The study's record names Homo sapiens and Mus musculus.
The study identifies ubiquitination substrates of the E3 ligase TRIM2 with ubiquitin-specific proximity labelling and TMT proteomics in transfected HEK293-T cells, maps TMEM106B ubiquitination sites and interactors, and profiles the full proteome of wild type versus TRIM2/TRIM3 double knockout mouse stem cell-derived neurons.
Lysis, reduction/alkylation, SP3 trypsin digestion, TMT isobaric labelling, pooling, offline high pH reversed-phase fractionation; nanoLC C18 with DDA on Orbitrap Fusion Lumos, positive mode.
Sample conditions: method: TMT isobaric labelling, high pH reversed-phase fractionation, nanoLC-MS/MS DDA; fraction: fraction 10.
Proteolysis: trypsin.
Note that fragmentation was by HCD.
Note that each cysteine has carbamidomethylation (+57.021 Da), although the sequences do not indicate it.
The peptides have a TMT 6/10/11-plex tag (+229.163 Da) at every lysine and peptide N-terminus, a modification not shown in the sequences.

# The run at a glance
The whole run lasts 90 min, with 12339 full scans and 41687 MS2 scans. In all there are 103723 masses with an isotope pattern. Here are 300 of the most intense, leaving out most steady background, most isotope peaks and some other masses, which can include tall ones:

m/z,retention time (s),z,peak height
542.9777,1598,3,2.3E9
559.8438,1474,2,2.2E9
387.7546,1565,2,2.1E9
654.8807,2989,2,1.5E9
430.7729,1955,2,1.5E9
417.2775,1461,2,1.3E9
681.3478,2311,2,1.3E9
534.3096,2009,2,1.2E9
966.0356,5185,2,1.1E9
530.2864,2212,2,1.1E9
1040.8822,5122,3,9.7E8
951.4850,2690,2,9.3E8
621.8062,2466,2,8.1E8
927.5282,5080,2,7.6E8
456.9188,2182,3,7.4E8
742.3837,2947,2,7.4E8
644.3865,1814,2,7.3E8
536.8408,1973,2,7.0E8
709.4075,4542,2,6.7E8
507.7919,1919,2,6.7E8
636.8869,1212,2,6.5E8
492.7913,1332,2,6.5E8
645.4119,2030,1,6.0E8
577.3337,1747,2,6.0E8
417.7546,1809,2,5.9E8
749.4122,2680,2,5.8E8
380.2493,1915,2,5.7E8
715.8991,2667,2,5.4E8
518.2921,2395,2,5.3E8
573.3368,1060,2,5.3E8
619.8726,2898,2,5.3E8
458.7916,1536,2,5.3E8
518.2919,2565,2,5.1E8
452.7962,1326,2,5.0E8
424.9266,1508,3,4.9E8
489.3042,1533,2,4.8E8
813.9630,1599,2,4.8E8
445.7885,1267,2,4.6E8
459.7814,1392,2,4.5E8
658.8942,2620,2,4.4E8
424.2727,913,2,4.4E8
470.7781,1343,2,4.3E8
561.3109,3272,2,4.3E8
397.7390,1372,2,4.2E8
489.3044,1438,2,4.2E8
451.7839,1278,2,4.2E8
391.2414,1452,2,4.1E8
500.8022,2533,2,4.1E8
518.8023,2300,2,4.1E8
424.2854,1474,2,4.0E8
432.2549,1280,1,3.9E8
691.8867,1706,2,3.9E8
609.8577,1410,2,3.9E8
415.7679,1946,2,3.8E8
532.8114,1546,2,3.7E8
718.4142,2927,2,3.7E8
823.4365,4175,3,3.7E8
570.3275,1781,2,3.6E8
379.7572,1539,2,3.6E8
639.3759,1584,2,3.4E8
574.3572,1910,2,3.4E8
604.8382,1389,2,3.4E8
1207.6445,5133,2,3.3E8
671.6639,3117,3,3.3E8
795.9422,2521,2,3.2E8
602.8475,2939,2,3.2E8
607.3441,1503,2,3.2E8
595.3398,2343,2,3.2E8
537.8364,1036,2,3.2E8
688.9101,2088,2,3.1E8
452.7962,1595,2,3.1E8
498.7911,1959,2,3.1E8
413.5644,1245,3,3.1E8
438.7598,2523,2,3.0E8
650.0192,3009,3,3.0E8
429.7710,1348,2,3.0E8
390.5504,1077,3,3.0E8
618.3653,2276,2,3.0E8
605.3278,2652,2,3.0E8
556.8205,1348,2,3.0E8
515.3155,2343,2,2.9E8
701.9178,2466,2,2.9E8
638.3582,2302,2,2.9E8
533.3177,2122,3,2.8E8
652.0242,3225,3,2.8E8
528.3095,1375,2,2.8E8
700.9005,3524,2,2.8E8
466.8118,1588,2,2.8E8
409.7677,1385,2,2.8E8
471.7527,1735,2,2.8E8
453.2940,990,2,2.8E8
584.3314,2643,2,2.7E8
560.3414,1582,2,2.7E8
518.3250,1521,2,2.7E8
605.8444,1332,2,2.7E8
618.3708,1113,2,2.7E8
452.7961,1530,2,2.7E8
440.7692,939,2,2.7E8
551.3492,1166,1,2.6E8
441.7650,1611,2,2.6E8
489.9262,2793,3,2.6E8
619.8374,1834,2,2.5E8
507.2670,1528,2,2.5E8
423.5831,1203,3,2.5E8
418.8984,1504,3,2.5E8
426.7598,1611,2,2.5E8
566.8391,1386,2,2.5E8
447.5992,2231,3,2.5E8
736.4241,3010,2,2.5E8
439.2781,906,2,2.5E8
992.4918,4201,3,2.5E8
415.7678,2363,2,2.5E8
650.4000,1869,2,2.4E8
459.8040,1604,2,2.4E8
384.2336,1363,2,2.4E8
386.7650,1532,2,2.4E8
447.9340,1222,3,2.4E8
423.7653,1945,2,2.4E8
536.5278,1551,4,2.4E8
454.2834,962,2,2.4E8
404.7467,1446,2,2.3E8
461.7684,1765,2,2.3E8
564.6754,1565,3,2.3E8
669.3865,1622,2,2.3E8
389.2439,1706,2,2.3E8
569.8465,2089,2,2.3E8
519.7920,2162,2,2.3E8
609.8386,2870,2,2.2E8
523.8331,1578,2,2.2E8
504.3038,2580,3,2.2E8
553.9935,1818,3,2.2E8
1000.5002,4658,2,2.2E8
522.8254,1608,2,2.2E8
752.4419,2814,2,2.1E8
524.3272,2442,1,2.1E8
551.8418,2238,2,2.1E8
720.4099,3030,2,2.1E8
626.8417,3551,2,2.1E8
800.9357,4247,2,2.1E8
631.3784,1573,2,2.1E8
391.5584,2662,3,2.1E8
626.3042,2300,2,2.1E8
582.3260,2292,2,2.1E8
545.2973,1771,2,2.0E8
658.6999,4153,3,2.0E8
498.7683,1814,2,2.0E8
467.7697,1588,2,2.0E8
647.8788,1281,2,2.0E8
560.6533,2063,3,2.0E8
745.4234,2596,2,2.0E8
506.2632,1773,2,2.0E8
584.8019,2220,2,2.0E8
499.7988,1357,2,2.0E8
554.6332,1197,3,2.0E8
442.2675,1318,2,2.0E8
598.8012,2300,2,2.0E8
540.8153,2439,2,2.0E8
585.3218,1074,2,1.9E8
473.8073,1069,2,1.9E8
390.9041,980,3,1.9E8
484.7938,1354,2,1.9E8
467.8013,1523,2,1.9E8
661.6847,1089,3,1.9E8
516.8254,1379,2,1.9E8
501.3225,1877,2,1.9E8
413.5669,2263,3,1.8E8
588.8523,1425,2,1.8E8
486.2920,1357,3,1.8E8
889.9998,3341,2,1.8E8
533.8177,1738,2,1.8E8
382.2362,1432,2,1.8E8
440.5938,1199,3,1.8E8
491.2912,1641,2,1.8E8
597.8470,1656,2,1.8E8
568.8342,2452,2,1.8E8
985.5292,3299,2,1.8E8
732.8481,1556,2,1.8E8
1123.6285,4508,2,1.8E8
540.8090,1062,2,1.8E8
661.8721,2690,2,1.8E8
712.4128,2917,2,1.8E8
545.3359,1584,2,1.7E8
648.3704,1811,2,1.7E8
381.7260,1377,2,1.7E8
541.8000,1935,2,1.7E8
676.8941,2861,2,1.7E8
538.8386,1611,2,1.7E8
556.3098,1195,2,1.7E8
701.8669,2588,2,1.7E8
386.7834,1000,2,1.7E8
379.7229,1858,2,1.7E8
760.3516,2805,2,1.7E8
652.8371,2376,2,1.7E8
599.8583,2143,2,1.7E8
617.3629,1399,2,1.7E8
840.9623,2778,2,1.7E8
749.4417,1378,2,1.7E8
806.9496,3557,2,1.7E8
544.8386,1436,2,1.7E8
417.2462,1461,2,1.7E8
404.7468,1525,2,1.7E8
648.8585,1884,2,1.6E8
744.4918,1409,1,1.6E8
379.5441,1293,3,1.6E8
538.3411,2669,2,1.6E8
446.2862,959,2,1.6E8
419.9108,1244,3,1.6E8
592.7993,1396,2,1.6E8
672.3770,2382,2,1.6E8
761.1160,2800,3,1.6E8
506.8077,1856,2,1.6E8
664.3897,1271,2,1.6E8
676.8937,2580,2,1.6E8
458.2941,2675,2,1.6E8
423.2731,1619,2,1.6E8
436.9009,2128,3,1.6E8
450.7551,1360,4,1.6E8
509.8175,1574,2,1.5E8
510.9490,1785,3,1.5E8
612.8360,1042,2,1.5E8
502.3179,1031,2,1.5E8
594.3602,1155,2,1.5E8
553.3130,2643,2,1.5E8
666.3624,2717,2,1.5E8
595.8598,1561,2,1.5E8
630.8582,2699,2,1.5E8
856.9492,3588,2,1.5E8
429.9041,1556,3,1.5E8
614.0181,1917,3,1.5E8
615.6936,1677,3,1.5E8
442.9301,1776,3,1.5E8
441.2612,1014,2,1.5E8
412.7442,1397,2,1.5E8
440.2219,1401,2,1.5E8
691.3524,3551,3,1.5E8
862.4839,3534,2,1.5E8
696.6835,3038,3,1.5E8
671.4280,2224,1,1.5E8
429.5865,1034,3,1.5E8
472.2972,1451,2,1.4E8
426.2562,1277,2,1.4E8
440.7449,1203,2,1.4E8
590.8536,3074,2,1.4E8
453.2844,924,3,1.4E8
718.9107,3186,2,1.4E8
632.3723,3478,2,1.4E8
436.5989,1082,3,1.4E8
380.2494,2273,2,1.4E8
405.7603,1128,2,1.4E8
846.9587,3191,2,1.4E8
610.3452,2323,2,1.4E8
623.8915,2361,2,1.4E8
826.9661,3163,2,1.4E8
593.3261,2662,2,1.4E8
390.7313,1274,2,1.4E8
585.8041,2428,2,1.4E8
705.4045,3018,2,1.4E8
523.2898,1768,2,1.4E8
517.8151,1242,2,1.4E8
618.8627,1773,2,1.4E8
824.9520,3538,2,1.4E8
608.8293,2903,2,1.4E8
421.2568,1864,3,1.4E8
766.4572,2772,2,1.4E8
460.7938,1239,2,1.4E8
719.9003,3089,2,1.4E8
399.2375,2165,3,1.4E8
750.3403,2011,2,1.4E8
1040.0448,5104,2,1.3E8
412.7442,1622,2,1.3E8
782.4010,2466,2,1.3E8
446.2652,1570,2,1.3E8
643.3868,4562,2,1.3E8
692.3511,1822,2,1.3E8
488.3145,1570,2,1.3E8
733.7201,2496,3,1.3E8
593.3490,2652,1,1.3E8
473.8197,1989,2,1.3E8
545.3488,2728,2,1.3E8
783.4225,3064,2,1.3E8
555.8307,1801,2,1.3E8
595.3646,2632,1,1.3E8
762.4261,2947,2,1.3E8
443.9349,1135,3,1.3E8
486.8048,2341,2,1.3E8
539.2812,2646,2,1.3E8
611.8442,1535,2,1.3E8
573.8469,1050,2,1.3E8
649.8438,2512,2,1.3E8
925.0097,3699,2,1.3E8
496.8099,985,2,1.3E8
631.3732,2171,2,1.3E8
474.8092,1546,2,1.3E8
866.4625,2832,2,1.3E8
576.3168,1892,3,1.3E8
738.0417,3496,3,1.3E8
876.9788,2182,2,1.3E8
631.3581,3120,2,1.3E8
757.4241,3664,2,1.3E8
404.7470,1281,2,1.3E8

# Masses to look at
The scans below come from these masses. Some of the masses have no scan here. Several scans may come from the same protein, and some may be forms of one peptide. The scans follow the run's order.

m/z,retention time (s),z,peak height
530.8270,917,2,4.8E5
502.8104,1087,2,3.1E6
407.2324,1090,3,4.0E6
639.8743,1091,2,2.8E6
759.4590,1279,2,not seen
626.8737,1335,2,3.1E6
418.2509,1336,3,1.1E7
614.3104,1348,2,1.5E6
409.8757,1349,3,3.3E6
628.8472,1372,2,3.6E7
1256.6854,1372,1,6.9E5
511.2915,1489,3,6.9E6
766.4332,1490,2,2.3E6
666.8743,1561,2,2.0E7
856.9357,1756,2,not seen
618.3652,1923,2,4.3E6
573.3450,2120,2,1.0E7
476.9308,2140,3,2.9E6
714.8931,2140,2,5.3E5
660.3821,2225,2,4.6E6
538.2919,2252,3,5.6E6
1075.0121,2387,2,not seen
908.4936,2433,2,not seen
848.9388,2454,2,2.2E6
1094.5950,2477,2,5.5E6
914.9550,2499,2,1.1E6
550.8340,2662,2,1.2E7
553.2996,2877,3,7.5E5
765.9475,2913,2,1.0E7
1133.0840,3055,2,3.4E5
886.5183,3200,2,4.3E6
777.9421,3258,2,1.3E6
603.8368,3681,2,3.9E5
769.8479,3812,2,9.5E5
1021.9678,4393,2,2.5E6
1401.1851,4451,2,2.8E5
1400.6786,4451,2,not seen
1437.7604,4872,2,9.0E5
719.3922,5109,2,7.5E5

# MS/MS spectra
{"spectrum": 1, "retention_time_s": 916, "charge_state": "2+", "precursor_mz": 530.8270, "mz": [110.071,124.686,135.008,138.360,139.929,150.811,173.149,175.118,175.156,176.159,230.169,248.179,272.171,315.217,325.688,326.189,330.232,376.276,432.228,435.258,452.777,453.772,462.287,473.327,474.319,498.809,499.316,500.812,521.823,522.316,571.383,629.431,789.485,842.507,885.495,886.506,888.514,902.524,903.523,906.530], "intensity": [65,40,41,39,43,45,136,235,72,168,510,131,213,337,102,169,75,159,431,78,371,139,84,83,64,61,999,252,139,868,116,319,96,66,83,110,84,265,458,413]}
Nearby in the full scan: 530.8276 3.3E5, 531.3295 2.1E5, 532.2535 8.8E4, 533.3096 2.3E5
Putative peptide: unassigned

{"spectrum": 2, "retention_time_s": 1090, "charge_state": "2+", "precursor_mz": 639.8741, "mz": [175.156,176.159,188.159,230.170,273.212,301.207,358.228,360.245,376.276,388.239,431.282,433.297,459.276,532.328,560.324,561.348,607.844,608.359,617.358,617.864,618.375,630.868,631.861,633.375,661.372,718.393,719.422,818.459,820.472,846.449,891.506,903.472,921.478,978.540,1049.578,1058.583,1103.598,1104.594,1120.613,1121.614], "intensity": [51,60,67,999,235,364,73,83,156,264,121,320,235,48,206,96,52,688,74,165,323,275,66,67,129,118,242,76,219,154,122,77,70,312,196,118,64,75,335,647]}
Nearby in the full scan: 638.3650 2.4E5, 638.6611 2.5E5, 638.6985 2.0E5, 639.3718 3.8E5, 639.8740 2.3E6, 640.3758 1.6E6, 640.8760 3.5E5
Putative peptide: ASATTGQGK - 99%
What each peak is: {"230.170": "cleaved tag", "273.212": "a1", "301.207": "b1", "360.245": "a2", "376.276": "y1", "388.239": "b2", "431.282": "a3", "433.297": "y2", "459.276": "b3", "532.328": "a4", "560.324": "b4", "618.375": "y4", "630.868": "parent-H2O++", "633.375": "a5", "661.372": "b5", "718.393": "b6", "719.422": "y5", "818.459": "a7", "820.472": "y6", "846.449": "b7", "891.506": "y7", "903.472": "b8", "978.540": "y8"}

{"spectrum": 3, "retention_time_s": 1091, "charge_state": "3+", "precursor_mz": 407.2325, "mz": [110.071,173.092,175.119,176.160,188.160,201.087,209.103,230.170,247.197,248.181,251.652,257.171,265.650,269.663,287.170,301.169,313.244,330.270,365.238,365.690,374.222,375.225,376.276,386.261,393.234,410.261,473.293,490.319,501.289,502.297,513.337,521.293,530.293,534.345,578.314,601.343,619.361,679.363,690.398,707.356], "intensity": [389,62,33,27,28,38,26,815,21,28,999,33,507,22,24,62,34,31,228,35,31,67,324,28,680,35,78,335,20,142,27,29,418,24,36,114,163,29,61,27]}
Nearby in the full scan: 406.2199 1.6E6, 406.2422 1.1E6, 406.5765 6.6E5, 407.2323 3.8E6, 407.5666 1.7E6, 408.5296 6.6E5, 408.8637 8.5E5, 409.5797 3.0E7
Putative peptide: YHAEGGK - 98%
What each peak is: {"110.071": "imm H", "173.092": "internal AE-CO", "201.087": "internal AE", "209.103": "internal HA", "230.170": "cleaved tag", "265.650": "b2++", "301.169": "b3++", "365.238": "a1", "365.690": "b4++", "376.276": "y1", "393.234": "b1", "473.293": "y3-NH3", "490.319": "y3", "502.297": "a2", "530.293": "b2", "619.361": "y4", "690.398": "y5"}

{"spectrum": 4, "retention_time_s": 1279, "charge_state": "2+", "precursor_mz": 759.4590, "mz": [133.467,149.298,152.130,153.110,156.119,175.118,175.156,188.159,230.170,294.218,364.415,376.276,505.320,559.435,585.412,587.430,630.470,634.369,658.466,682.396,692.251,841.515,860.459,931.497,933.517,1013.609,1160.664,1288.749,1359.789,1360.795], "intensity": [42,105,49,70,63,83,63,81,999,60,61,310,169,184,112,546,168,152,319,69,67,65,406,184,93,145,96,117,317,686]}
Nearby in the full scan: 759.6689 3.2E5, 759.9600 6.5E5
Putative peptide: KAPEEEK - 98%
What each peak is: {"230.170": "cleaved tag", "376.276": "y1", "505.320": "y2", "559.435": "a1", "587.430": "b1", "630.470": "a2", "634.369": "y3", "658.466": "b2", "860.459": "y5", "931.497": "y6", "1013.609": "b5"}

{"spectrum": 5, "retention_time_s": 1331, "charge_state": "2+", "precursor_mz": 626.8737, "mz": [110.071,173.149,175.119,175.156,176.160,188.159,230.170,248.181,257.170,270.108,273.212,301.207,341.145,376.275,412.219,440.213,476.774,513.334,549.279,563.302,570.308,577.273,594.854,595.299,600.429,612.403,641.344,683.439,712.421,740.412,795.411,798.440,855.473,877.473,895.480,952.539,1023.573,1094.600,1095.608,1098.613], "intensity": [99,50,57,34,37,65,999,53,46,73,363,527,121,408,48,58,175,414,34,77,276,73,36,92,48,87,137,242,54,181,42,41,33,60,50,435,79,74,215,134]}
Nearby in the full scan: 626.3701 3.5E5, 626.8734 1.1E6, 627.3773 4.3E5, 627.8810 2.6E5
Putative peptide: APGDAVHK - 99%
What each peak is: {"110.071": "imm H", "230.170": "cleaved tag", "270.108": "internal PGD", "273.212": "a1", "301.207": "b1", "341.145": "internal PGDA", "376.275": "y1", "440.213": "internal PGDAV", "476.774": "y7++", "513.334": "y2", "570.308": "b4", "577.273": "internal PGDAVH", "612.403": "y3", "641.344": "b5", "683.439": "y4", "712.421": "a6", "740.412": "b6", "877.473": "b7", "952.539": "y7"}

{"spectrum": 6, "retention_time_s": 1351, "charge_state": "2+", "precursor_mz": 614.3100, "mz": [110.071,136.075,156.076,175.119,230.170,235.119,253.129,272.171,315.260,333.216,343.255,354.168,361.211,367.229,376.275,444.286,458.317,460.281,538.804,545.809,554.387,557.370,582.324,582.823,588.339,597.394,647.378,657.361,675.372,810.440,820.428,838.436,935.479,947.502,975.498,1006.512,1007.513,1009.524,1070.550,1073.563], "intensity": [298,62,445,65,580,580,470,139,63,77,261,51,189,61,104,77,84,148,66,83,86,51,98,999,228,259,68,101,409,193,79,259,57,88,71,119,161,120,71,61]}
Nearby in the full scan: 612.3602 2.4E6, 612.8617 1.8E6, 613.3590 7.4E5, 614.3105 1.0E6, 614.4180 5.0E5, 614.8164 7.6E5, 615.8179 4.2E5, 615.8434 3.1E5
Putative peptide: MVQSYHPH - 99%
What each peak is: {"110.071": "imm H", "136.075": "imm Y", "156.076": "y1", "230.170": "cleaved tag", "235.119": "y2-H2O", "253.129": "y2", "333.216": "a1", "361.211": "b1", "460.281": "b2", "588.339": "b3", "647.378": "a4", "657.361": "b4-H2O", "675.372": "b4", "810.440": "a5", "820.428": "b5-H2O", "838.436": "b5", "947.502": "a6", "975.498": "b6"}

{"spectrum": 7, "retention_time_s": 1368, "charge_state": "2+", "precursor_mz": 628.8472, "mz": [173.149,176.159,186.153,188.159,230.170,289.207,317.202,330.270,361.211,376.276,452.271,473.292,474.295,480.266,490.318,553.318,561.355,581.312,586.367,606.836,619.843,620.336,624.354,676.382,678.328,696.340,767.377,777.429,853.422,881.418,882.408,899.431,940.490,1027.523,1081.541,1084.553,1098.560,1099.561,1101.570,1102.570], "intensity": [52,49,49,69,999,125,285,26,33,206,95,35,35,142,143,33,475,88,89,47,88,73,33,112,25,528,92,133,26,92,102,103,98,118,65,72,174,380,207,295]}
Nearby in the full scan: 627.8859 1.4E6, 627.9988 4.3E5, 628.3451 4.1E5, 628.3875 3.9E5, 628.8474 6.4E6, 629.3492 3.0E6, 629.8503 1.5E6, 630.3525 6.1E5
Putative peptide: SYTDANK - 99%
What each peak is: {"230.170": "cleaved tag", "289.207": "a1", "317.202": "b1", "376.276": "y1", "452.271": "a2", "473.292": "y2-NH3", "480.266": "b2", "490.318": "y2", "553.318": "a3", "561.355": "y3", "581.312": "b3", "619.843": "parent-H2O++", "620.336": "parent-NH3++", "676.382": "y4", "678.328": "b4-H2O", "696.340": "b4", "767.377": "b5", "777.429": "y5", "853.422": "a6", "881.418": "b6", "940.490": "y6"}

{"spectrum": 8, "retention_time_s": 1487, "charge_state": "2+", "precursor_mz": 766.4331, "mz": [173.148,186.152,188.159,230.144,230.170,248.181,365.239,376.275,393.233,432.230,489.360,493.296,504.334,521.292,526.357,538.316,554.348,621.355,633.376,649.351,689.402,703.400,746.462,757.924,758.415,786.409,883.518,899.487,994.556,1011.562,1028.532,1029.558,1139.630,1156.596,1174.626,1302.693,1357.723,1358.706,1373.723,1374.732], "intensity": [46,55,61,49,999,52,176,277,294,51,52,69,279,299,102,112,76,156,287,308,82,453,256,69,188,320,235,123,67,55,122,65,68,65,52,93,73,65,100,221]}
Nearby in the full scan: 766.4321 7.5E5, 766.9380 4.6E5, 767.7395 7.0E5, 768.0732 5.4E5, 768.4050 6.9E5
Putative peptide: YQQHLEQK - 99%
What each peak is: {"230.170": "cleaved tag", "365.239": "a1", "376.275": "y1", "393.233": "b1", "493.296": "a2", "504.334": "y2", "521.292": "b2", "621.355": "a3", "633.376": "y3", "649.351": "b3", "746.462": "y4", "757.924": "parent-NH3++", "758.415": "a4", "786.409": "b4", "883.518": "y5", "899.487": "b5", "994.556": "y6-NH3", "1028.532": "b6", "1139.630": "y7", "1156.596": "b7"}

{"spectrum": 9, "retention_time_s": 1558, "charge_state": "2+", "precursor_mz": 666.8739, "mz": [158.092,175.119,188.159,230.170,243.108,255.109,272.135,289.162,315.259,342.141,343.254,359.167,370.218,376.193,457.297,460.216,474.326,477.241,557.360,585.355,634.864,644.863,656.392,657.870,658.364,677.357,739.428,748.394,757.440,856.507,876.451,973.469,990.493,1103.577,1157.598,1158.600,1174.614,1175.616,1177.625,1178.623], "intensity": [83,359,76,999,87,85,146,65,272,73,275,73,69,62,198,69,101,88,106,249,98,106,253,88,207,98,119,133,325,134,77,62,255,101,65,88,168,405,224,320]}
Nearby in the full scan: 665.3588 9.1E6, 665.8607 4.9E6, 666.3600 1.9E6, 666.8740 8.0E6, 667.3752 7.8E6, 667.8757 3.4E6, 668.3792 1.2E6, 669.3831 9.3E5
Putative peptide: LNQATVTSNR - 99%
What each peak is: {"158.092": "y1-NH3", "175.119": "y1", "230.170": "cleaved tag", "243.108": "internal NQ", "272.135": "y2-NH3", "289.162": "y2", "315.259": "a1", "343.254": "b1", "359.167": "y3-NH3", "376.193": "y3", "457.297": "b2", "460.216": "y4-NH3", "477.241": "y4", "557.360": "a3", "585.355": "b3", "656.392": "b4", "657.870": "parent-H2O++", "658.364": "parent-NH3++", "677.357": "y6", "739.428": "b5-H2O", "748.394": "y7", "757.440": "b5", "856.507": "b6", "876.451": "y8", "973.469": "y9-NH3", "990.493": "y9"}

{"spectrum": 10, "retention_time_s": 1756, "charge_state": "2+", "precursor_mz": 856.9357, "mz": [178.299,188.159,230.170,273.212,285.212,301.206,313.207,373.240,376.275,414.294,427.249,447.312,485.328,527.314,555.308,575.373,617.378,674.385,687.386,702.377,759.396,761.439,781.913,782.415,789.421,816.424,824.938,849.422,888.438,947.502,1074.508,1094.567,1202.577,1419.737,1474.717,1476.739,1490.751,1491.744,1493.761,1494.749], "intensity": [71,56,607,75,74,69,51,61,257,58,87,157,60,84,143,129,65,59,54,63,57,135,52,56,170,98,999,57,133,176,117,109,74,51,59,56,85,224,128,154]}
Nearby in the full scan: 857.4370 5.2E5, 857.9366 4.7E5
Putative peptide: M[+15.9949]NQFGEGEQAK - 99%
What each peak is: {"230.170": "cleaved tag", "376.275": "y1", "427.249": "b2-CH4SO", "447.312": "y2", "555.308": "b3-CH4SO", "575.373": "y3", "687.386": "y4-NH3", "702.377": "b4-CH4SO", "759.396": "b5-CH4SO", "761.439": "y5", "824.938": "parent-CH4SO++", "888.438": "b6-CH4SO", "947.502": "y7", "1074.508": "b8-CH4SO", "1094.567": "y8"}

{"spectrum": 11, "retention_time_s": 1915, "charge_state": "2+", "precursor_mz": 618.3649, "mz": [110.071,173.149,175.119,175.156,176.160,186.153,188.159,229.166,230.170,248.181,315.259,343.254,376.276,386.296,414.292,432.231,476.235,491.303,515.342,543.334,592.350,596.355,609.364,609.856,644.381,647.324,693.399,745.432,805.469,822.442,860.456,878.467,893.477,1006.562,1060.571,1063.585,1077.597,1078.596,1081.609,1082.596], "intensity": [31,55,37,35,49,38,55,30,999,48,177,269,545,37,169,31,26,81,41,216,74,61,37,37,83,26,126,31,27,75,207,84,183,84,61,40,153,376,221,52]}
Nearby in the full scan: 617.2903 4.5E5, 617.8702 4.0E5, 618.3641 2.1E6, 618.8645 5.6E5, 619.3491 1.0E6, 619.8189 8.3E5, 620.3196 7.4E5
Putative peptide: LAETTDK - 99%
What each peak is: {"230.170": "cleaved tag", "315.259": "a1", "343.254": "b1", "376.276": "y1", "386.296": "a2", "414.292": "b2", "491.303": "y2", "515.342": "a3", "543.334": "b3", "592.350": "y3", "609.364": "parent-H2O++", "609.856": "parent-NH3++", "644.381": "b4", "693.399": "y4", "745.432": "b5", "822.442": "y5", "860.456": "b6", "893.477": "y6"}

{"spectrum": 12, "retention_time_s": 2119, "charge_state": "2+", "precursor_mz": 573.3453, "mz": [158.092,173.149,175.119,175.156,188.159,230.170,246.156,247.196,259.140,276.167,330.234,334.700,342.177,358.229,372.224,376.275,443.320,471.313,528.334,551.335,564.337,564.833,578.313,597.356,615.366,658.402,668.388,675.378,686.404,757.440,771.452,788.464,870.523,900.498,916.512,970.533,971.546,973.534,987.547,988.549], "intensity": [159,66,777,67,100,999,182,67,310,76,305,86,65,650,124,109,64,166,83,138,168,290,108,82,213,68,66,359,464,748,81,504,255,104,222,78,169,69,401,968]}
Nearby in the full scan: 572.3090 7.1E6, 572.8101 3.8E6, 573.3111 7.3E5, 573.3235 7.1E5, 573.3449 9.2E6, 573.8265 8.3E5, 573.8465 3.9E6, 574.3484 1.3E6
Putative peptide: QLGSAALTR - 99%
What each peak is: {"158.092": "y1-NH3", "175.119": "y1", "230.170": "cleaved tag", "259.140": "y2-NH3", "276.167": "y2", "330.234": "a1", "358.229": "b1", "372.224": "y3-NH3", "443.320": "a2", "471.313": "b2", "528.334": "b3", "564.337": "parent-H2O++", "564.833": "parent-NH3++", "597.356": "b4-H2O", "615.366": "b4", "668.388": "b5-H2O", "675.378": "y7", "686.404": "b5", "757.440": "b6", "788.464": "y8", "870.523": "b7"}

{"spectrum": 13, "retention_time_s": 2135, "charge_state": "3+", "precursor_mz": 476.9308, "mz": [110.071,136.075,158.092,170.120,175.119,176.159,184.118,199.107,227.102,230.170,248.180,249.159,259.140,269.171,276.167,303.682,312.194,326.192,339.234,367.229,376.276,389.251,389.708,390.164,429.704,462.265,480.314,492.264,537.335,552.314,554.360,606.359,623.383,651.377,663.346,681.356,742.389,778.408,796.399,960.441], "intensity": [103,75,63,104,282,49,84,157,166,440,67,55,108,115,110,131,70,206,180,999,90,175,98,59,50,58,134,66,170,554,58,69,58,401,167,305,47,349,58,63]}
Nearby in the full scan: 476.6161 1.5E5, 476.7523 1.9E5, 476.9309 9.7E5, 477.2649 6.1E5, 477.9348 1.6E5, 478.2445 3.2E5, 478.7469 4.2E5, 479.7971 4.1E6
Putative peptide: HIGNPEYLTR - 99%
What each peak is: {"110.071": "imm H", "136.075": "imm Y", "158.092": "y1-NH3", "175.119": "y1", "184.118": "b1++", "199.107": "internal PE-CO", "227.102": "internal PE", "230.170": "cleaved tag", "259.140": "y2-NH3", "269.171": "b3++", "276.167": "y2", "326.192": "b4++", "339.234": "a1", "367.229": "b1", "389.251": "y3", "389.708": "y6++", "390.164": "internal PEY", "480.314": "b2", "537.335": "b3", "552.314": "y4", "623.383": "a4", "651.377": "b4", "663.346": "y5-H2O", "681.356": "y5", "778.408": "y6"}

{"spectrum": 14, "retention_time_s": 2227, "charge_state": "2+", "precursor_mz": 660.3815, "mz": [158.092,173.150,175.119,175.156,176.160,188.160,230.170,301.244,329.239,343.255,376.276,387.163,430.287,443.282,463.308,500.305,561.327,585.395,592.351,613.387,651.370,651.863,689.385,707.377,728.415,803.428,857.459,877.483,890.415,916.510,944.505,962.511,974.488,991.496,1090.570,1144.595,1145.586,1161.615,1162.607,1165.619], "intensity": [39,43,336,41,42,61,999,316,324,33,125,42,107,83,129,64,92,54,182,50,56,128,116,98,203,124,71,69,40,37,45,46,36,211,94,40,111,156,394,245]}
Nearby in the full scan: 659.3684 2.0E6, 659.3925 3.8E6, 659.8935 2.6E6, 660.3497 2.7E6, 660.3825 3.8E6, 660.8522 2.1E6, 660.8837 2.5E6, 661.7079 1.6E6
Putative peptide: VNGLDESK - 99%
What each peak is: {"230.170": "cleaved tag", "301.244": "a1", "329.239": "b1", "376.276": "y1", "443.282": "b2", "463.308": "y2", "500.305": "b3", "585.395": "a4", "592.351": "y3", "613.387": "b4", "707.377": "y4", "728.415": "b5", "857.459": "b6", "877.483": "y6"}
Likely also present: VTMQNLNDR/2 at m/z 660.35, with y1 175.119, b2 430.287, b3 561.327, b4 689.385, b5 803.428, y7 890.415, b6 916.510, b8 1145.586

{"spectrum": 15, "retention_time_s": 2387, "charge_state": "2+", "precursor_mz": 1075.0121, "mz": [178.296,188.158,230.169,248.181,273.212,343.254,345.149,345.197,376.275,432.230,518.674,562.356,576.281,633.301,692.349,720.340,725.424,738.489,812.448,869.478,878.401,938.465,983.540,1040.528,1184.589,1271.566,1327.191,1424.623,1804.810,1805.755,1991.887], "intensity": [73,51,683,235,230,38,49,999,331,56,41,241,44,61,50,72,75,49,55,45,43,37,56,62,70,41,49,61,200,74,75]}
Putative peptide: N[+0.9840]SGSGSTGSGSGGGGSYWK - 99%
What each peak is: {"230.169": "cleaved tag", "345.197": "b1", "376.275": "y1", "432.230": "b2", "562.356": "y2", "576.281": "b4", "633.301": "b5", "720.340": "b6", "725.424": "y3", "812.448": "y4", "869.478": "y5", "878.401": "b8", "1040.528": "y8", "1184.589": "y10", "1424.623": "b16", "1804.810": "y18"}

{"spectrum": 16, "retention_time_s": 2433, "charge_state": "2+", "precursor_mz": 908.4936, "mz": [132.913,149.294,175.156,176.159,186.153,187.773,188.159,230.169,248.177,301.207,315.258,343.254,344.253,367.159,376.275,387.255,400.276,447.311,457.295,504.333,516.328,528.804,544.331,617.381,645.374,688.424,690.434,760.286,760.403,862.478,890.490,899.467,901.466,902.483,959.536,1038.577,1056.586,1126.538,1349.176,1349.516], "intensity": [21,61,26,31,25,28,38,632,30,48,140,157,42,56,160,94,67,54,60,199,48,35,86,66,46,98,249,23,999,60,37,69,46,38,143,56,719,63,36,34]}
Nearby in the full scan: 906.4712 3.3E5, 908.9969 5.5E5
Putative peptide: IGGSTDPPGDSVGAK - 99%
What each peak is: {"230.169": "cleaved tag", "315.258": "a1", "343.254": "b1", "367.159": "internal DPPG", "376.275": "y1", "400.276": "b2", "447.311": "y2", "457.295": "b3", "504.333": "y3", "528.804": "y9++", "544.331": "b4", "617.381": "a5", "645.374": "b5", "690.434": "y5", "760.403": "b6", "862.478": "y7", "959.536": "y8", "1038.577": "y9-H2O", "1056.586": "y9"}

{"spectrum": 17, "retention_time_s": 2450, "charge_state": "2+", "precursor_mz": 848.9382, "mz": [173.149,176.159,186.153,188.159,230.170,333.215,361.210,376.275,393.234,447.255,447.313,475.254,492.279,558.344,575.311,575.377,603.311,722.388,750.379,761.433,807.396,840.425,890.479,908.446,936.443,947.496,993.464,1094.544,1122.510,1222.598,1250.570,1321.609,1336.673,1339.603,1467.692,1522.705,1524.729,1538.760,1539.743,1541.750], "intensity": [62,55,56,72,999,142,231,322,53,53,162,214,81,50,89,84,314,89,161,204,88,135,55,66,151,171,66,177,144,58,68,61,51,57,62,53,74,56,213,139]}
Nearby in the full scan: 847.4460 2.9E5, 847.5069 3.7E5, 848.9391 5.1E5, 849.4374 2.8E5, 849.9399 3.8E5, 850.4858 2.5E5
Against scan 10, this peptide measures about 15.99 Da lighter. Shared peaks include scan 10's y1, y2, y3, y5 and y7.
Putative peptide: MNQFGEGEQAK - 99%
What each peak is: {"230.170": "cleaved tag", "333.215": "a1", "361.210": "b1", "376.275": "y1", "447.255": "a2", "447.313": "y2", "475.254": "b2", "558.344": "y3-NH3", "575.311": "a3", "575.377": "y3", "603.311": "b3", "722.388": "a4", "750.379": "b4", "761.433": "y5", "807.396": "b5", "840.425": "parent-NH3++", "890.479": "y6", "908.446": "a6", "936.443": "b6", "947.496": "y7", "993.464": "b7", "1122.510": "b8", "1250.570": "b9", "1321.609": "b10", "1336.673": "y10"}

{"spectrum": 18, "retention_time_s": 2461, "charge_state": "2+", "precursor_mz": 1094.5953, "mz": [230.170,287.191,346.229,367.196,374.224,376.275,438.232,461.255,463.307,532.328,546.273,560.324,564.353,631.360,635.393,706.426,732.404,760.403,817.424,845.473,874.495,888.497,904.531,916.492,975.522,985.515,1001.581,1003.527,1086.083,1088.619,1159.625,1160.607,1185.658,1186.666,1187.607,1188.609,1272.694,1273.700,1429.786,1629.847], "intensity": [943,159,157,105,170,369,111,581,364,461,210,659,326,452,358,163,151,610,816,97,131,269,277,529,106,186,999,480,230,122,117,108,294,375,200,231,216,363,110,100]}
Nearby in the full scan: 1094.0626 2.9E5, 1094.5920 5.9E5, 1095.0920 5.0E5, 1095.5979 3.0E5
Putative peptide: GSSVAEGVSPSPPTAATSK - 99%
What each peak is: {"230.170": "cleaved tag", "287.191": "b1", "346.229": "a2", "367.196": "internal PPTA", "374.224": "b2", "376.275": "y1", "438.232": "internal PPTAA", "461.255": "b3", "463.307": "y2", "532.328": "a4", "560.324": "b4", "564.353": "y3", "631.360": "b5", "635.393": "y4", "706.426": "y5", "732.404": "a6", "760.403": "b6", "817.424": "b7", "888.497": "a8", "904.531": "y7", "916.492": "b8", "985.515": "b9-H2O", "1001.581": "y8", "1003.527": "b9", "1086.083": "parent-NH3++", "1088.619": "y9", "1185.658": "y10", "1186.666": "y10 13C", "1187.607": "b11", "1188.609": "b11 13C", "1272.694": "y11"}

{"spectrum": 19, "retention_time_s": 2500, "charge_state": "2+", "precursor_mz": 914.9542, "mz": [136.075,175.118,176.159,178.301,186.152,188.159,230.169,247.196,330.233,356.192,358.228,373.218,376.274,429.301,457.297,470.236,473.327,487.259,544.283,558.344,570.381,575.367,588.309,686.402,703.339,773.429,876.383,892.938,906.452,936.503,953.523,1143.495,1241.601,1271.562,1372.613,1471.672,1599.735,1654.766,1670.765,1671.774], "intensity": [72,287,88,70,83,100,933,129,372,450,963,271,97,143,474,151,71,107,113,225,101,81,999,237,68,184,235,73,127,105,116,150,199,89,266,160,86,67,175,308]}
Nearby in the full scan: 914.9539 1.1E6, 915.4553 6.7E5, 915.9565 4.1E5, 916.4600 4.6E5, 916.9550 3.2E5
Putative peptide: QVTQSYW[+3.9949]DTNPTR - 90%
What each peak is: {"136.075": "imm Y", "175.118": "y1", "230.169": "cleaved tag", "330.233": "a1", "356.192": "y3-NH3", "358.228": "b1", "373.218": "y3", "429.301": "a2", "457.297": "b2", "470.236": "y4-NH3", "487.259": "y4", "558.344": "b3", "588.309": "y5", "686.402": "b4", "703.339": "y6", "773.429": "b5", "876.383": "y7-NH3", "906.452": "parent-NH3++", "936.503": "b6", "1143.495": "y9", "1241.601": "b8", "1271.562": "y10", "1372.613": "y11", "1471.672": "y12", "1654.766": "b12"}

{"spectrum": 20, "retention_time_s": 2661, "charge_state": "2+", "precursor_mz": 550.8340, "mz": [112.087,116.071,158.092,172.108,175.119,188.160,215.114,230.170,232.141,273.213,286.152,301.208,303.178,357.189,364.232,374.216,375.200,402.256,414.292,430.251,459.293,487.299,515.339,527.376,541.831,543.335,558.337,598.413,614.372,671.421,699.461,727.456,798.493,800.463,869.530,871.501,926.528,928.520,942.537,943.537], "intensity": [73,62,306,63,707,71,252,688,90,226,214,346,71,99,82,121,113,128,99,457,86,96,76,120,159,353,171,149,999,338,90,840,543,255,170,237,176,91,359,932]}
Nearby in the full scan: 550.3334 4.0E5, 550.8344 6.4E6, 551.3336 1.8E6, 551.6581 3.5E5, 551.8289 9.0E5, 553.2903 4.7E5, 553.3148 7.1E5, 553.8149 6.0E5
Putative peptide: AELALAAGR - 99%
What each peak is: {"112.087": "imm R-NH3", "158.092": "y1-NH3", "175.119": "y1", "215.114": "y2-NH3", "230.170": "cleaved tag", "232.141": "y2", "273.213": "a1", "286.152": "y3-NH3", "301.208": "b1", "303.178": "y3", "357.189": "y4-NH3", "374.216": "y4", "402.256": "a2", "430.251": "b2", "487.299": "y5", "515.339": "a3", "541.831": "parent-H2O++", "543.335": "b3", "558.337": "y6", "614.372": "b4", "671.421": "y7", "699.461": "a5", "727.456": "b5", "798.493": "b6", "800.463": "y8", "869.530": "b7"}

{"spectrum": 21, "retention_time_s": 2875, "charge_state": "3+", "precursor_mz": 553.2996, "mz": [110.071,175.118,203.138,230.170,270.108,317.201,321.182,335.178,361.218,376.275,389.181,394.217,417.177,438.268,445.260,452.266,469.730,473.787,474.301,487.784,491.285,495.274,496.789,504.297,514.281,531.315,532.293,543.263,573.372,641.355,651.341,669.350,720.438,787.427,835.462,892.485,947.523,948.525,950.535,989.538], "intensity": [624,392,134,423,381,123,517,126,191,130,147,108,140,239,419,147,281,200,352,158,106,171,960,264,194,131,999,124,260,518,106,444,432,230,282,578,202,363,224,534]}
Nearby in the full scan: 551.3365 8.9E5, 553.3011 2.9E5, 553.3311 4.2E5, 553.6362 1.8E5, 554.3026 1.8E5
Putative peptide: SQSHPGDFVLSVR - 99%
What each peak is: {"110.071": "imm H", "175.118": "y1", "230.170": "cleaved tag", "270.108": "internal PGD", "317.201": "b1", "335.178": "b4++", "361.218": "y3", "417.177": "internal PGDF", "445.260": "b2", "469.730": "b7++", "474.301": "y4", "495.274": "y9++", "504.297": "a3", "514.281": "b3-H2O", "532.293": "b3", "543.263": "b8++", "573.372": "y5", "641.355": "a4", "651.341": "b4-H2O", "669.350": "b4", "720.438": "y6", "835.462": "y7", "892.485": "y8", "989.538": "y9"}

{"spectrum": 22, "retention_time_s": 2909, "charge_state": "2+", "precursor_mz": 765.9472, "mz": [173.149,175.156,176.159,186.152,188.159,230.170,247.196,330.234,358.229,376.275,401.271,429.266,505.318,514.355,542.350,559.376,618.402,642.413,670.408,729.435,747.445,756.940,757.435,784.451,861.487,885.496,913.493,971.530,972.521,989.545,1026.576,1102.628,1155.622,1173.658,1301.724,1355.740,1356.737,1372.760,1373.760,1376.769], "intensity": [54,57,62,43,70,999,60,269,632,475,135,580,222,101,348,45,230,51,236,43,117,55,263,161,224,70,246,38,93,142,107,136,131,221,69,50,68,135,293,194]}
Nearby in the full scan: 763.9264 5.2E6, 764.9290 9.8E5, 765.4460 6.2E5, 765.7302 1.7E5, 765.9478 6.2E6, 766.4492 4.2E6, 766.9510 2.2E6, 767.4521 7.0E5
Putative peptide: QALQNELEK - 99%
What each peak is: {"230.170": "cleaved tag", "330.234": "a1", "358.229": "b1", "376.275": "y1", "401.271": "a2", "429.266": "b2", "505.318": "y2", "514.355": "a3", "542.350": "b3", "618.402": "y3", "642.413": "a4", "670.408": "b4", "729.435": "y4-H2O", "747.445": "y4", "756.940": "parent-H2O++", "757.435": "parent-NH3++", "784.451": "b5", "861.487": "y5", "885.496": "a6", "913.493": "b6", "971.530": "y6-H2O", "972.521": "y6-NH3", "989.545": "y6", "1026.576": "b7", "1102.628": "y7", "1155.622": "b8", "1173.658": "y8"}

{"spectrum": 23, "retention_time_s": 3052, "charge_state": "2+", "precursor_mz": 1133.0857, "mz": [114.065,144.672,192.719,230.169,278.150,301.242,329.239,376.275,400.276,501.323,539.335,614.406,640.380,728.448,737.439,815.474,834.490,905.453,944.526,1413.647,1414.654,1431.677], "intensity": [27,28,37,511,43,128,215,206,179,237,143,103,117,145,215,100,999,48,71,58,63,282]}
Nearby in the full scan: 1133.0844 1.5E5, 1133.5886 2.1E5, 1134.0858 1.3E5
Putative peptide: VATLNSEEENDPPTYK - 99%
What each peak is: {"230.169": "cleaved tag", "301.242": "a1", "329.239": "b1", "376.275": "y1", "400.276": "b2", "501.323": "b3", "539.335": "y2", "614.406": "b4", "640.380": "y3", "728.448": "b5", "737.439": "y4", "815.474": "b6", "834.490": "y5", "944.526": "b7", "1414.654": "b11-NH3", "1431.677": "b11"}

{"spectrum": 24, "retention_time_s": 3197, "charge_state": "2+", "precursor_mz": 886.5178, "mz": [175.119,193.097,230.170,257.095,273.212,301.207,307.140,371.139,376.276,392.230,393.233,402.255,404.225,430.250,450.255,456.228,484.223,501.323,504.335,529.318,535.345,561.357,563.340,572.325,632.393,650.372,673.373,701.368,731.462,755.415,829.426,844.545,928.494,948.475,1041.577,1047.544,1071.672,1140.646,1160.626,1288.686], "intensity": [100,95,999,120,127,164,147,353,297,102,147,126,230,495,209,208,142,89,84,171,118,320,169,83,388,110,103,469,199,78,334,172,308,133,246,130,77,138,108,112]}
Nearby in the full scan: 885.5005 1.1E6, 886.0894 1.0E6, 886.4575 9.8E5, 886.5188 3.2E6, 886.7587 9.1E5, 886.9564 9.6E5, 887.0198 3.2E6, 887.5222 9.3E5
Putative peptide: AEVGDQVLVAGQK - 99%
What each peak is: {"230.170": "cleaved tag", "273.212": "a1", "301.207": "b1", "376.276": "y1", "402.255": "a2", "430.250": "b2", "501.323": "a3", "504.335": "y2", "529.318": "b3", "561.357": "y3", "632.393": "y4", "673.373": "a5", "701.368": "b5", "731.462": "y5", "829.426": "b6", "844.545": "y6", "928.494": "b7", "1041.577": "b8", "1071.672": "y8", "1140.646": "b9"}

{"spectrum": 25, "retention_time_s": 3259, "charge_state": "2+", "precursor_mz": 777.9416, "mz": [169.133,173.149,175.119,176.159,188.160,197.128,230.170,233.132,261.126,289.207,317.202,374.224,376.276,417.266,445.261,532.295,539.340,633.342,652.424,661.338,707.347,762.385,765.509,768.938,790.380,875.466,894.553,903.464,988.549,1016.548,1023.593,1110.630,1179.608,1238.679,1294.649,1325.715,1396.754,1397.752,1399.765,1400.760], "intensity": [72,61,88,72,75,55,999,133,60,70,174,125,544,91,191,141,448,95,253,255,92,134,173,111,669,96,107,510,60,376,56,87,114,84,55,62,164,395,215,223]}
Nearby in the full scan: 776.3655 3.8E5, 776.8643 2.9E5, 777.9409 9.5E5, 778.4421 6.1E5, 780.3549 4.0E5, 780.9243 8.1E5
Putative peptide: SGASEELLYK - 99%
What each peak is: {"230.170": "cleaved tag", "289.207": "a1", "317.202": "b1", "374.224": "b2", "376.276": "y1", "417.266": "a3", "445.261": "b3", "532.295": "b4", "539.340": "y2", "633.342": "a5", "652.424": "y3", "661.338": "b5", "762.385": "a6", "765.509": "y4", "768.938": "parent-H2O++", "790.380": "b6", "875.466": "a7", "894.553": "y5", "903.464": "b7", "988.549": "a8", "1016.548": "b8", "1023.593": "y6", "1110.630": "y7", "1179.608": "b9", "1238.679": "y9"}

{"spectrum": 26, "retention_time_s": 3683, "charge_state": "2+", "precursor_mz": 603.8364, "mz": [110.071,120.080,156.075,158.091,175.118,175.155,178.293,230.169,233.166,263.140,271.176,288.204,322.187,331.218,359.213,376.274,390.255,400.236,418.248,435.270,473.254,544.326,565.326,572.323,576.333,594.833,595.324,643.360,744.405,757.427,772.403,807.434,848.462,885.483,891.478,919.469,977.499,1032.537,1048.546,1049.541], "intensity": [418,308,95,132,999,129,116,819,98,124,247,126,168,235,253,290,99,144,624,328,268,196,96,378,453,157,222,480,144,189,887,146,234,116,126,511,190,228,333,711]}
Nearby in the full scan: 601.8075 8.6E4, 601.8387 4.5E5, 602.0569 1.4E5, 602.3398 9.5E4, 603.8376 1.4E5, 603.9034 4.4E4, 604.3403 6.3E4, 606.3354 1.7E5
Putative peptide: ENVAEFLR - 99%
What each peak is: {"120.080": "imm F", "158.091": "y1-NH3", "175.118": "y1", "230.169": "cleaved tag", "271.176": "y2-NH3", "288.204": "y2", "331.218": "a1", "359.213": "b1", "418.248": "y3-NH3", "435.270": "y3", "473.254": "b2", "544.326": "a3", "572.323": "b3", "594.833": "parent-H2O++", "595.324": "parent-NH3++", "643.360": "b4", "744.405": "a5", "772.403": "b5", "848.462": "y7", "891.478": "a6", "919.469": "b6"}

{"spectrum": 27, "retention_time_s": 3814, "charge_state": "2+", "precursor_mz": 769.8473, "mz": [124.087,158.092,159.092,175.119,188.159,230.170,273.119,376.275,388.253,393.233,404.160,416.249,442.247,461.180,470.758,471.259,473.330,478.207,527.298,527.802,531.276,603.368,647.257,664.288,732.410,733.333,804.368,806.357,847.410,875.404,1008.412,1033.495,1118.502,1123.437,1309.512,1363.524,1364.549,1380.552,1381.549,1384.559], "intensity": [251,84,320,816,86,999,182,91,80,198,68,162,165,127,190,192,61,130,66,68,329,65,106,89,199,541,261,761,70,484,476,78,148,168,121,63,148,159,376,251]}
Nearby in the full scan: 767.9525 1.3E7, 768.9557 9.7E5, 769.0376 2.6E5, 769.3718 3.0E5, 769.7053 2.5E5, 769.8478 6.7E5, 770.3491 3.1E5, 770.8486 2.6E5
Putative peptide: WDSDAAWGMDR - 99%
What each peak is: {"158.092": "y1-NH3", "159.092": "imm W", "175.119": "y1", "230.170": "cleaved tag", "273.119": "y2-NH3", "388.253": "a1", "404.160": "y3-NH3", "416.249": "b1", "461.180": "y4-NH3", "478.207": "y4", "531.276": "b2", "647.257": "y5-NH3", "664.288": "y5", "733.333": "b4", "804.368": "b5", "806.357": "y7", "847.410": "a6", "875.404": "b6", "1008.412": "y9", "1118.502": "b8", "1123.437": "y10"}

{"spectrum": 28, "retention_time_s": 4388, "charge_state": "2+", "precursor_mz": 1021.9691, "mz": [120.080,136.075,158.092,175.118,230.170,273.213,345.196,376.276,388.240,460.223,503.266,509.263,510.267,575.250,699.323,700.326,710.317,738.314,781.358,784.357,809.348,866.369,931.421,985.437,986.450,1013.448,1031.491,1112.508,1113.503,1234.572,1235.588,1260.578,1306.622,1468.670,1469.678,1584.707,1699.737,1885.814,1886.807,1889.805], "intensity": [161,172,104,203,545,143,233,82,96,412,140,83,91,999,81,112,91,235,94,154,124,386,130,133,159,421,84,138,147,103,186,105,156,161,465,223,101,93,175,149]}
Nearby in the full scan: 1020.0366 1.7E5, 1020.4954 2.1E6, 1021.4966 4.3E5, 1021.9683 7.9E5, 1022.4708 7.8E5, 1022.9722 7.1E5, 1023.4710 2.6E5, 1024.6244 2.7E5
Putative peptide: DDDYAGFVFGYQSSSR - 99%
What each peak is: {"120.080": "imm F", "136.075": "imm Y", "158.092": "y1-NH3", "175.118": "y1", "230.170": "cleaved tag", "345.196": "b1", "460.223": "b2", "575.250": "b3", "710.317": "a4", "738.314": "b4", "781.358": "a5", "784.357": "y7", "809.348": "b5", "866.369": "b6", "931.421": "y8", "1013.448": "b7", "1112.508": "b8", "1113.503": "b8 13C", "1234.572": "y11", "1468.670": "y13"}

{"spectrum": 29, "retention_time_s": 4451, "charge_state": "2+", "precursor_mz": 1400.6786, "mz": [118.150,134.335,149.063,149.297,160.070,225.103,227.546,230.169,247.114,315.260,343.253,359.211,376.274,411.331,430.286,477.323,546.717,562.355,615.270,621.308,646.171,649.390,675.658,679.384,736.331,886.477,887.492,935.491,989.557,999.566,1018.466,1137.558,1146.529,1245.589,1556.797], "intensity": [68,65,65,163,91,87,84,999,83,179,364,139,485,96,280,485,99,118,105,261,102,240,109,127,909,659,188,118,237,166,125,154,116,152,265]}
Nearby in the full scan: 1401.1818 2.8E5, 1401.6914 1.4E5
Putative peptide: LSLNNDIFEADSDSDQQSDTK - 90%
What each peak is: {"230.169": "cleaved tag", "315.260": "a1", "343.253": "b1", "376.274": "y1", "430.286": "b2", "477.323": "y2", "679.384": "y4", "886.477": "b6", "935.491": "y6", "999.566": "b7", "1137.558": "y8"}

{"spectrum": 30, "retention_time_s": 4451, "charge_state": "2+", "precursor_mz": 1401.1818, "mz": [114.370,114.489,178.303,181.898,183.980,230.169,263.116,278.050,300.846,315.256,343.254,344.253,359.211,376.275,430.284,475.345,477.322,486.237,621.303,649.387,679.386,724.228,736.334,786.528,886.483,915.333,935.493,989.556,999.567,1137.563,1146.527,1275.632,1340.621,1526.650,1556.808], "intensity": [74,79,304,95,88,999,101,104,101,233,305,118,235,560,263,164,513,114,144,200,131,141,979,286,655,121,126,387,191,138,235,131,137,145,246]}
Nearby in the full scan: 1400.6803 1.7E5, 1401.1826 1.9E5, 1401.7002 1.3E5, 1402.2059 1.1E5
Putative peptide: LSLNNDIFEADSDSDQQSDTK as its M+1 isotope - 90%
What each peak is: {"230.169": "cleaved tag", "315.256": "a1", "343.254": "b1", "376.275": "y1", "430.284": "b2", "477.322": "y2", "679.386": "y4", "886.483": "b6", "935.493": "y6", "999.567": "b7", "1137.563": "y8"}

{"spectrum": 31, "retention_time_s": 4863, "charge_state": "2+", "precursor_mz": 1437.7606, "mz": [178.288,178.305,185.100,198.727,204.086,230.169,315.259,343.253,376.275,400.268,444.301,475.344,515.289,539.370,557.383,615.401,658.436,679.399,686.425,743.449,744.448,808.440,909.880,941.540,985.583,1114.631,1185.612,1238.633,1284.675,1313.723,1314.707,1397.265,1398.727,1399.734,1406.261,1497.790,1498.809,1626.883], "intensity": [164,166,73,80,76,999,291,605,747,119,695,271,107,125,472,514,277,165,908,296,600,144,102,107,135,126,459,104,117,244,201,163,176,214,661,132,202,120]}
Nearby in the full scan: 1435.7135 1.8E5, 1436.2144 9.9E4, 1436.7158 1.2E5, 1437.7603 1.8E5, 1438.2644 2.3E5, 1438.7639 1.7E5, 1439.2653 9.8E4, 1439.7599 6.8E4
Putative peptide: ITLEGPTEDVNVAQEQIEGM[+15.9949]VK - 99%
What each peak is: {"230.169": "cleaved tag", "315.259": "a1", "343.253": "b1", "376.275": "y1", "444.301": "b2", "475.344": "y2", "539.370": "b3-H2O", "557.383": "b3", "615.401": "y4-CH4SO", "658.436": "a4", "679.399": "y4", "686.425": "b4", "743.449": "b5", "744.448": "y5-CH4SO", "808.440": "y5", "941.540": "b7", "985.583": "y7-CH4SO", "1114.631": "y8-CH4SO", "1185.612": "b9", "1284.675": "b10", "1313.723": "y10-CH4SO", "1398.727": "b11", "1399.734": "b11 13C", "1497.790": "b12"}

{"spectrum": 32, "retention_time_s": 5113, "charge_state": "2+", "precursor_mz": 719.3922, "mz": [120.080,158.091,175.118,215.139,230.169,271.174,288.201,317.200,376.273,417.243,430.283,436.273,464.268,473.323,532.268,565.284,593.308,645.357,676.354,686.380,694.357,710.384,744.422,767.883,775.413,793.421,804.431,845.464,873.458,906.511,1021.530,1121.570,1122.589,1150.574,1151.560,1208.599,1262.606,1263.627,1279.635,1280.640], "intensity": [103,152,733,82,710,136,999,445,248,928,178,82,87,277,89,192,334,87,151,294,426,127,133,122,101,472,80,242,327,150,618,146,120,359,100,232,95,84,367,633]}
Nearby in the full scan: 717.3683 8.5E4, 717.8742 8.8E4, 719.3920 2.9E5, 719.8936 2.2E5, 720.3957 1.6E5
Putative peptide: SFETVLDEIR - 99%
What each peak is: {"120.080": "imm F", "158.091": "y1-NH3", "175.118": "y1", "230.169": "cleaved tag", "271.174": "y2-NH3", "288.201": "y2", "317.200": "b1", "417.243": "y3", "436.273": "a2", "464.268": "b2", "532.268": "y4", "593.308": "b3", "645.357": "y5", "676.354": "b4-H2O", "694.357": "b4", "710.384": "parent-H2O++", "744.422": "y6", "775.413": "b5-H2O", "793.421": "b5", "845.464": "y7", "906.511": "b6", "1021.530": "b7", "1121.570": "y9", "1150.574": "b8"}

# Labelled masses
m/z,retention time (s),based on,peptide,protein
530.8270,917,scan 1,unlabelled,-
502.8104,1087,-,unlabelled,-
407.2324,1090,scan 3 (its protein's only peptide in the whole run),YHAEGGK,Egfr (rests on one peptide)
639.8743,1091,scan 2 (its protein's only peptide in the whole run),ASATTGQGK,Znf516 (rests on one peptide)
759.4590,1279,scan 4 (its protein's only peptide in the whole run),KAPEEEK,Ilkap (rests on one peptide)
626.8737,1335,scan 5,APGDAVHK,Smad4
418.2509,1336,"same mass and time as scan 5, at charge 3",APGDAVHK,Smad4
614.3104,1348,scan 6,MVQSYHPH,Wdr47
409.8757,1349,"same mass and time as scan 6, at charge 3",MVQSYHPH,Wdr47
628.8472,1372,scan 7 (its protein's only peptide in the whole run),SYTDANK,Cycs (or a close relative) (rests on one peptide)
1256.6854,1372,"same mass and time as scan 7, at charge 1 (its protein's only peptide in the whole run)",SYTDANK,Cycs (or a close relative) (rests on one peptide)
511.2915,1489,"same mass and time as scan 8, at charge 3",YQQHLEQK,Wdr47
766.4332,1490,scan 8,YQQHLEQK,Wdr47
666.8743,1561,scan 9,LNQATVTSNR,Mtco2
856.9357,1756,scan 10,M[+15.9949]NQFGEGEQAK,Hdlbp
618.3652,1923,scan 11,LAETTDK,Ptpn11
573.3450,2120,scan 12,QLGSAALTR,Arfgap2
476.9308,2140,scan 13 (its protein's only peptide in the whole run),HIGNPEYLTR,Cep41 (rests on one peptide)
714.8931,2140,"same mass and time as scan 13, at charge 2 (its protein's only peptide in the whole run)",HIGNPEYLTR,Cep41 (rests on one peptide)
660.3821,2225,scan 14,VNGLDESK,Myo1b
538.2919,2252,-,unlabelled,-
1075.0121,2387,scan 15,N[+0.9840]SGSGSTGSGSGGGGSYWK,Mtcl3
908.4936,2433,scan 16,IGGSTDPPGDSVGAK,Clip3
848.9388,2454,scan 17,MNQFGEGEQAK,Hdlbp
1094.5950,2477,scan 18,GSSVAEGVSPSPPTAATSK,Mtcl3
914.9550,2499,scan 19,QVTQSYW[+3.9949]DTNPTR,Thbs1
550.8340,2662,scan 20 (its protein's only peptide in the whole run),AELALAAGR,Znf579 (rests on one peptide)
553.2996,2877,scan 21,SQSHPGDFVLSVR,Ptpn11
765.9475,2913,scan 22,QALQNELEK,Mtcl3
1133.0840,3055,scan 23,VATLNSEEENDPPTYK,Hdlbp
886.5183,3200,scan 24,AEVGDQVLVAGQK,Clip3
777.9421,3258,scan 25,SGASEELLYK,Myo1b
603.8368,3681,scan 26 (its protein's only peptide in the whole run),ENVAEFLR,Cenpn (rests on one peptide)
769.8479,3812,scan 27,WDSDAAWGMDR,Arfgap2
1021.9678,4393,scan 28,DDDYAGFVFGYQSSSR,Thbs1 (or a close relative)
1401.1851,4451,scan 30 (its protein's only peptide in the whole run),LSLNNDIFEADSDSDQQSDTK as its M+1 isotope,Mphosph8 (rests on one peptide)
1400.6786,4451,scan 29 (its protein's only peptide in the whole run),LSLNNDIFEADSDSDQQSDTK,Mphosph8 (rests on one peptide)
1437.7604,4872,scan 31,ITLEGPTEDVNVAQEQIEGM[+15.9949]VK,Hdlbp
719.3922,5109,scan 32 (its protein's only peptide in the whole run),SFETVLDEIR,Proser1 (rests on one peptide)

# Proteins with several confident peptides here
- Scans 6 and 8: 2 peptides of WD repeat-containing protein 47 (Wdr47, Q8CGF6). These scans cover residues 437-444 and 835-842 of its 920 residues.
- Scans 10, 17, 23 and 31: 3 peptides of Vigilin (Hdlbp, Q8VDJ3). These scans cover residues 26-41, 92-102 and 408-429 of its 1268 residues.
- Scans 11 and 21: 2 peptides of Tyrosine-protein phosphatase non-receptor type 11 (Ptpn11, P35235). These scans cover residues 140-152 and 236-242 of its 593 residues.
- Scans 12 and 27: 2 peptides of ADP-ribosylation factor GTPase-activating protein 2 (Arfgap2, Q99K28). These scans cover residues 120-128 and 372-382 of its 520 residues.
- Scans 14 and 25: 2 peptides of Unconventional myosin-Ib (Myo1b, P46735). These scans cover residues 213-222 and 292-299 of its 1107 residues.
- Scans 15, 18 and 22: 3 peptides of Microtubule cross-linking factor 3 (Mtcl3, Q6NZL0). These scans cover residues 206-224, 232-250 and 482-490 of its 945 residues.
- Scans 16 and 24: 2 peptides of CAP-Gly domain-containing linker protein 3 (Clip3, B9EHT4). These scans cover residues 416-428 and 485-499 of its 547 residues.
- Scans 19 and 28: 2 peptides of Thrombospondin-1 (Thbs1, P35441). These scans cover residues 1019-1034 and 1042-1054 of its 1170 residues. 1 of the peptides could also come from a close relative.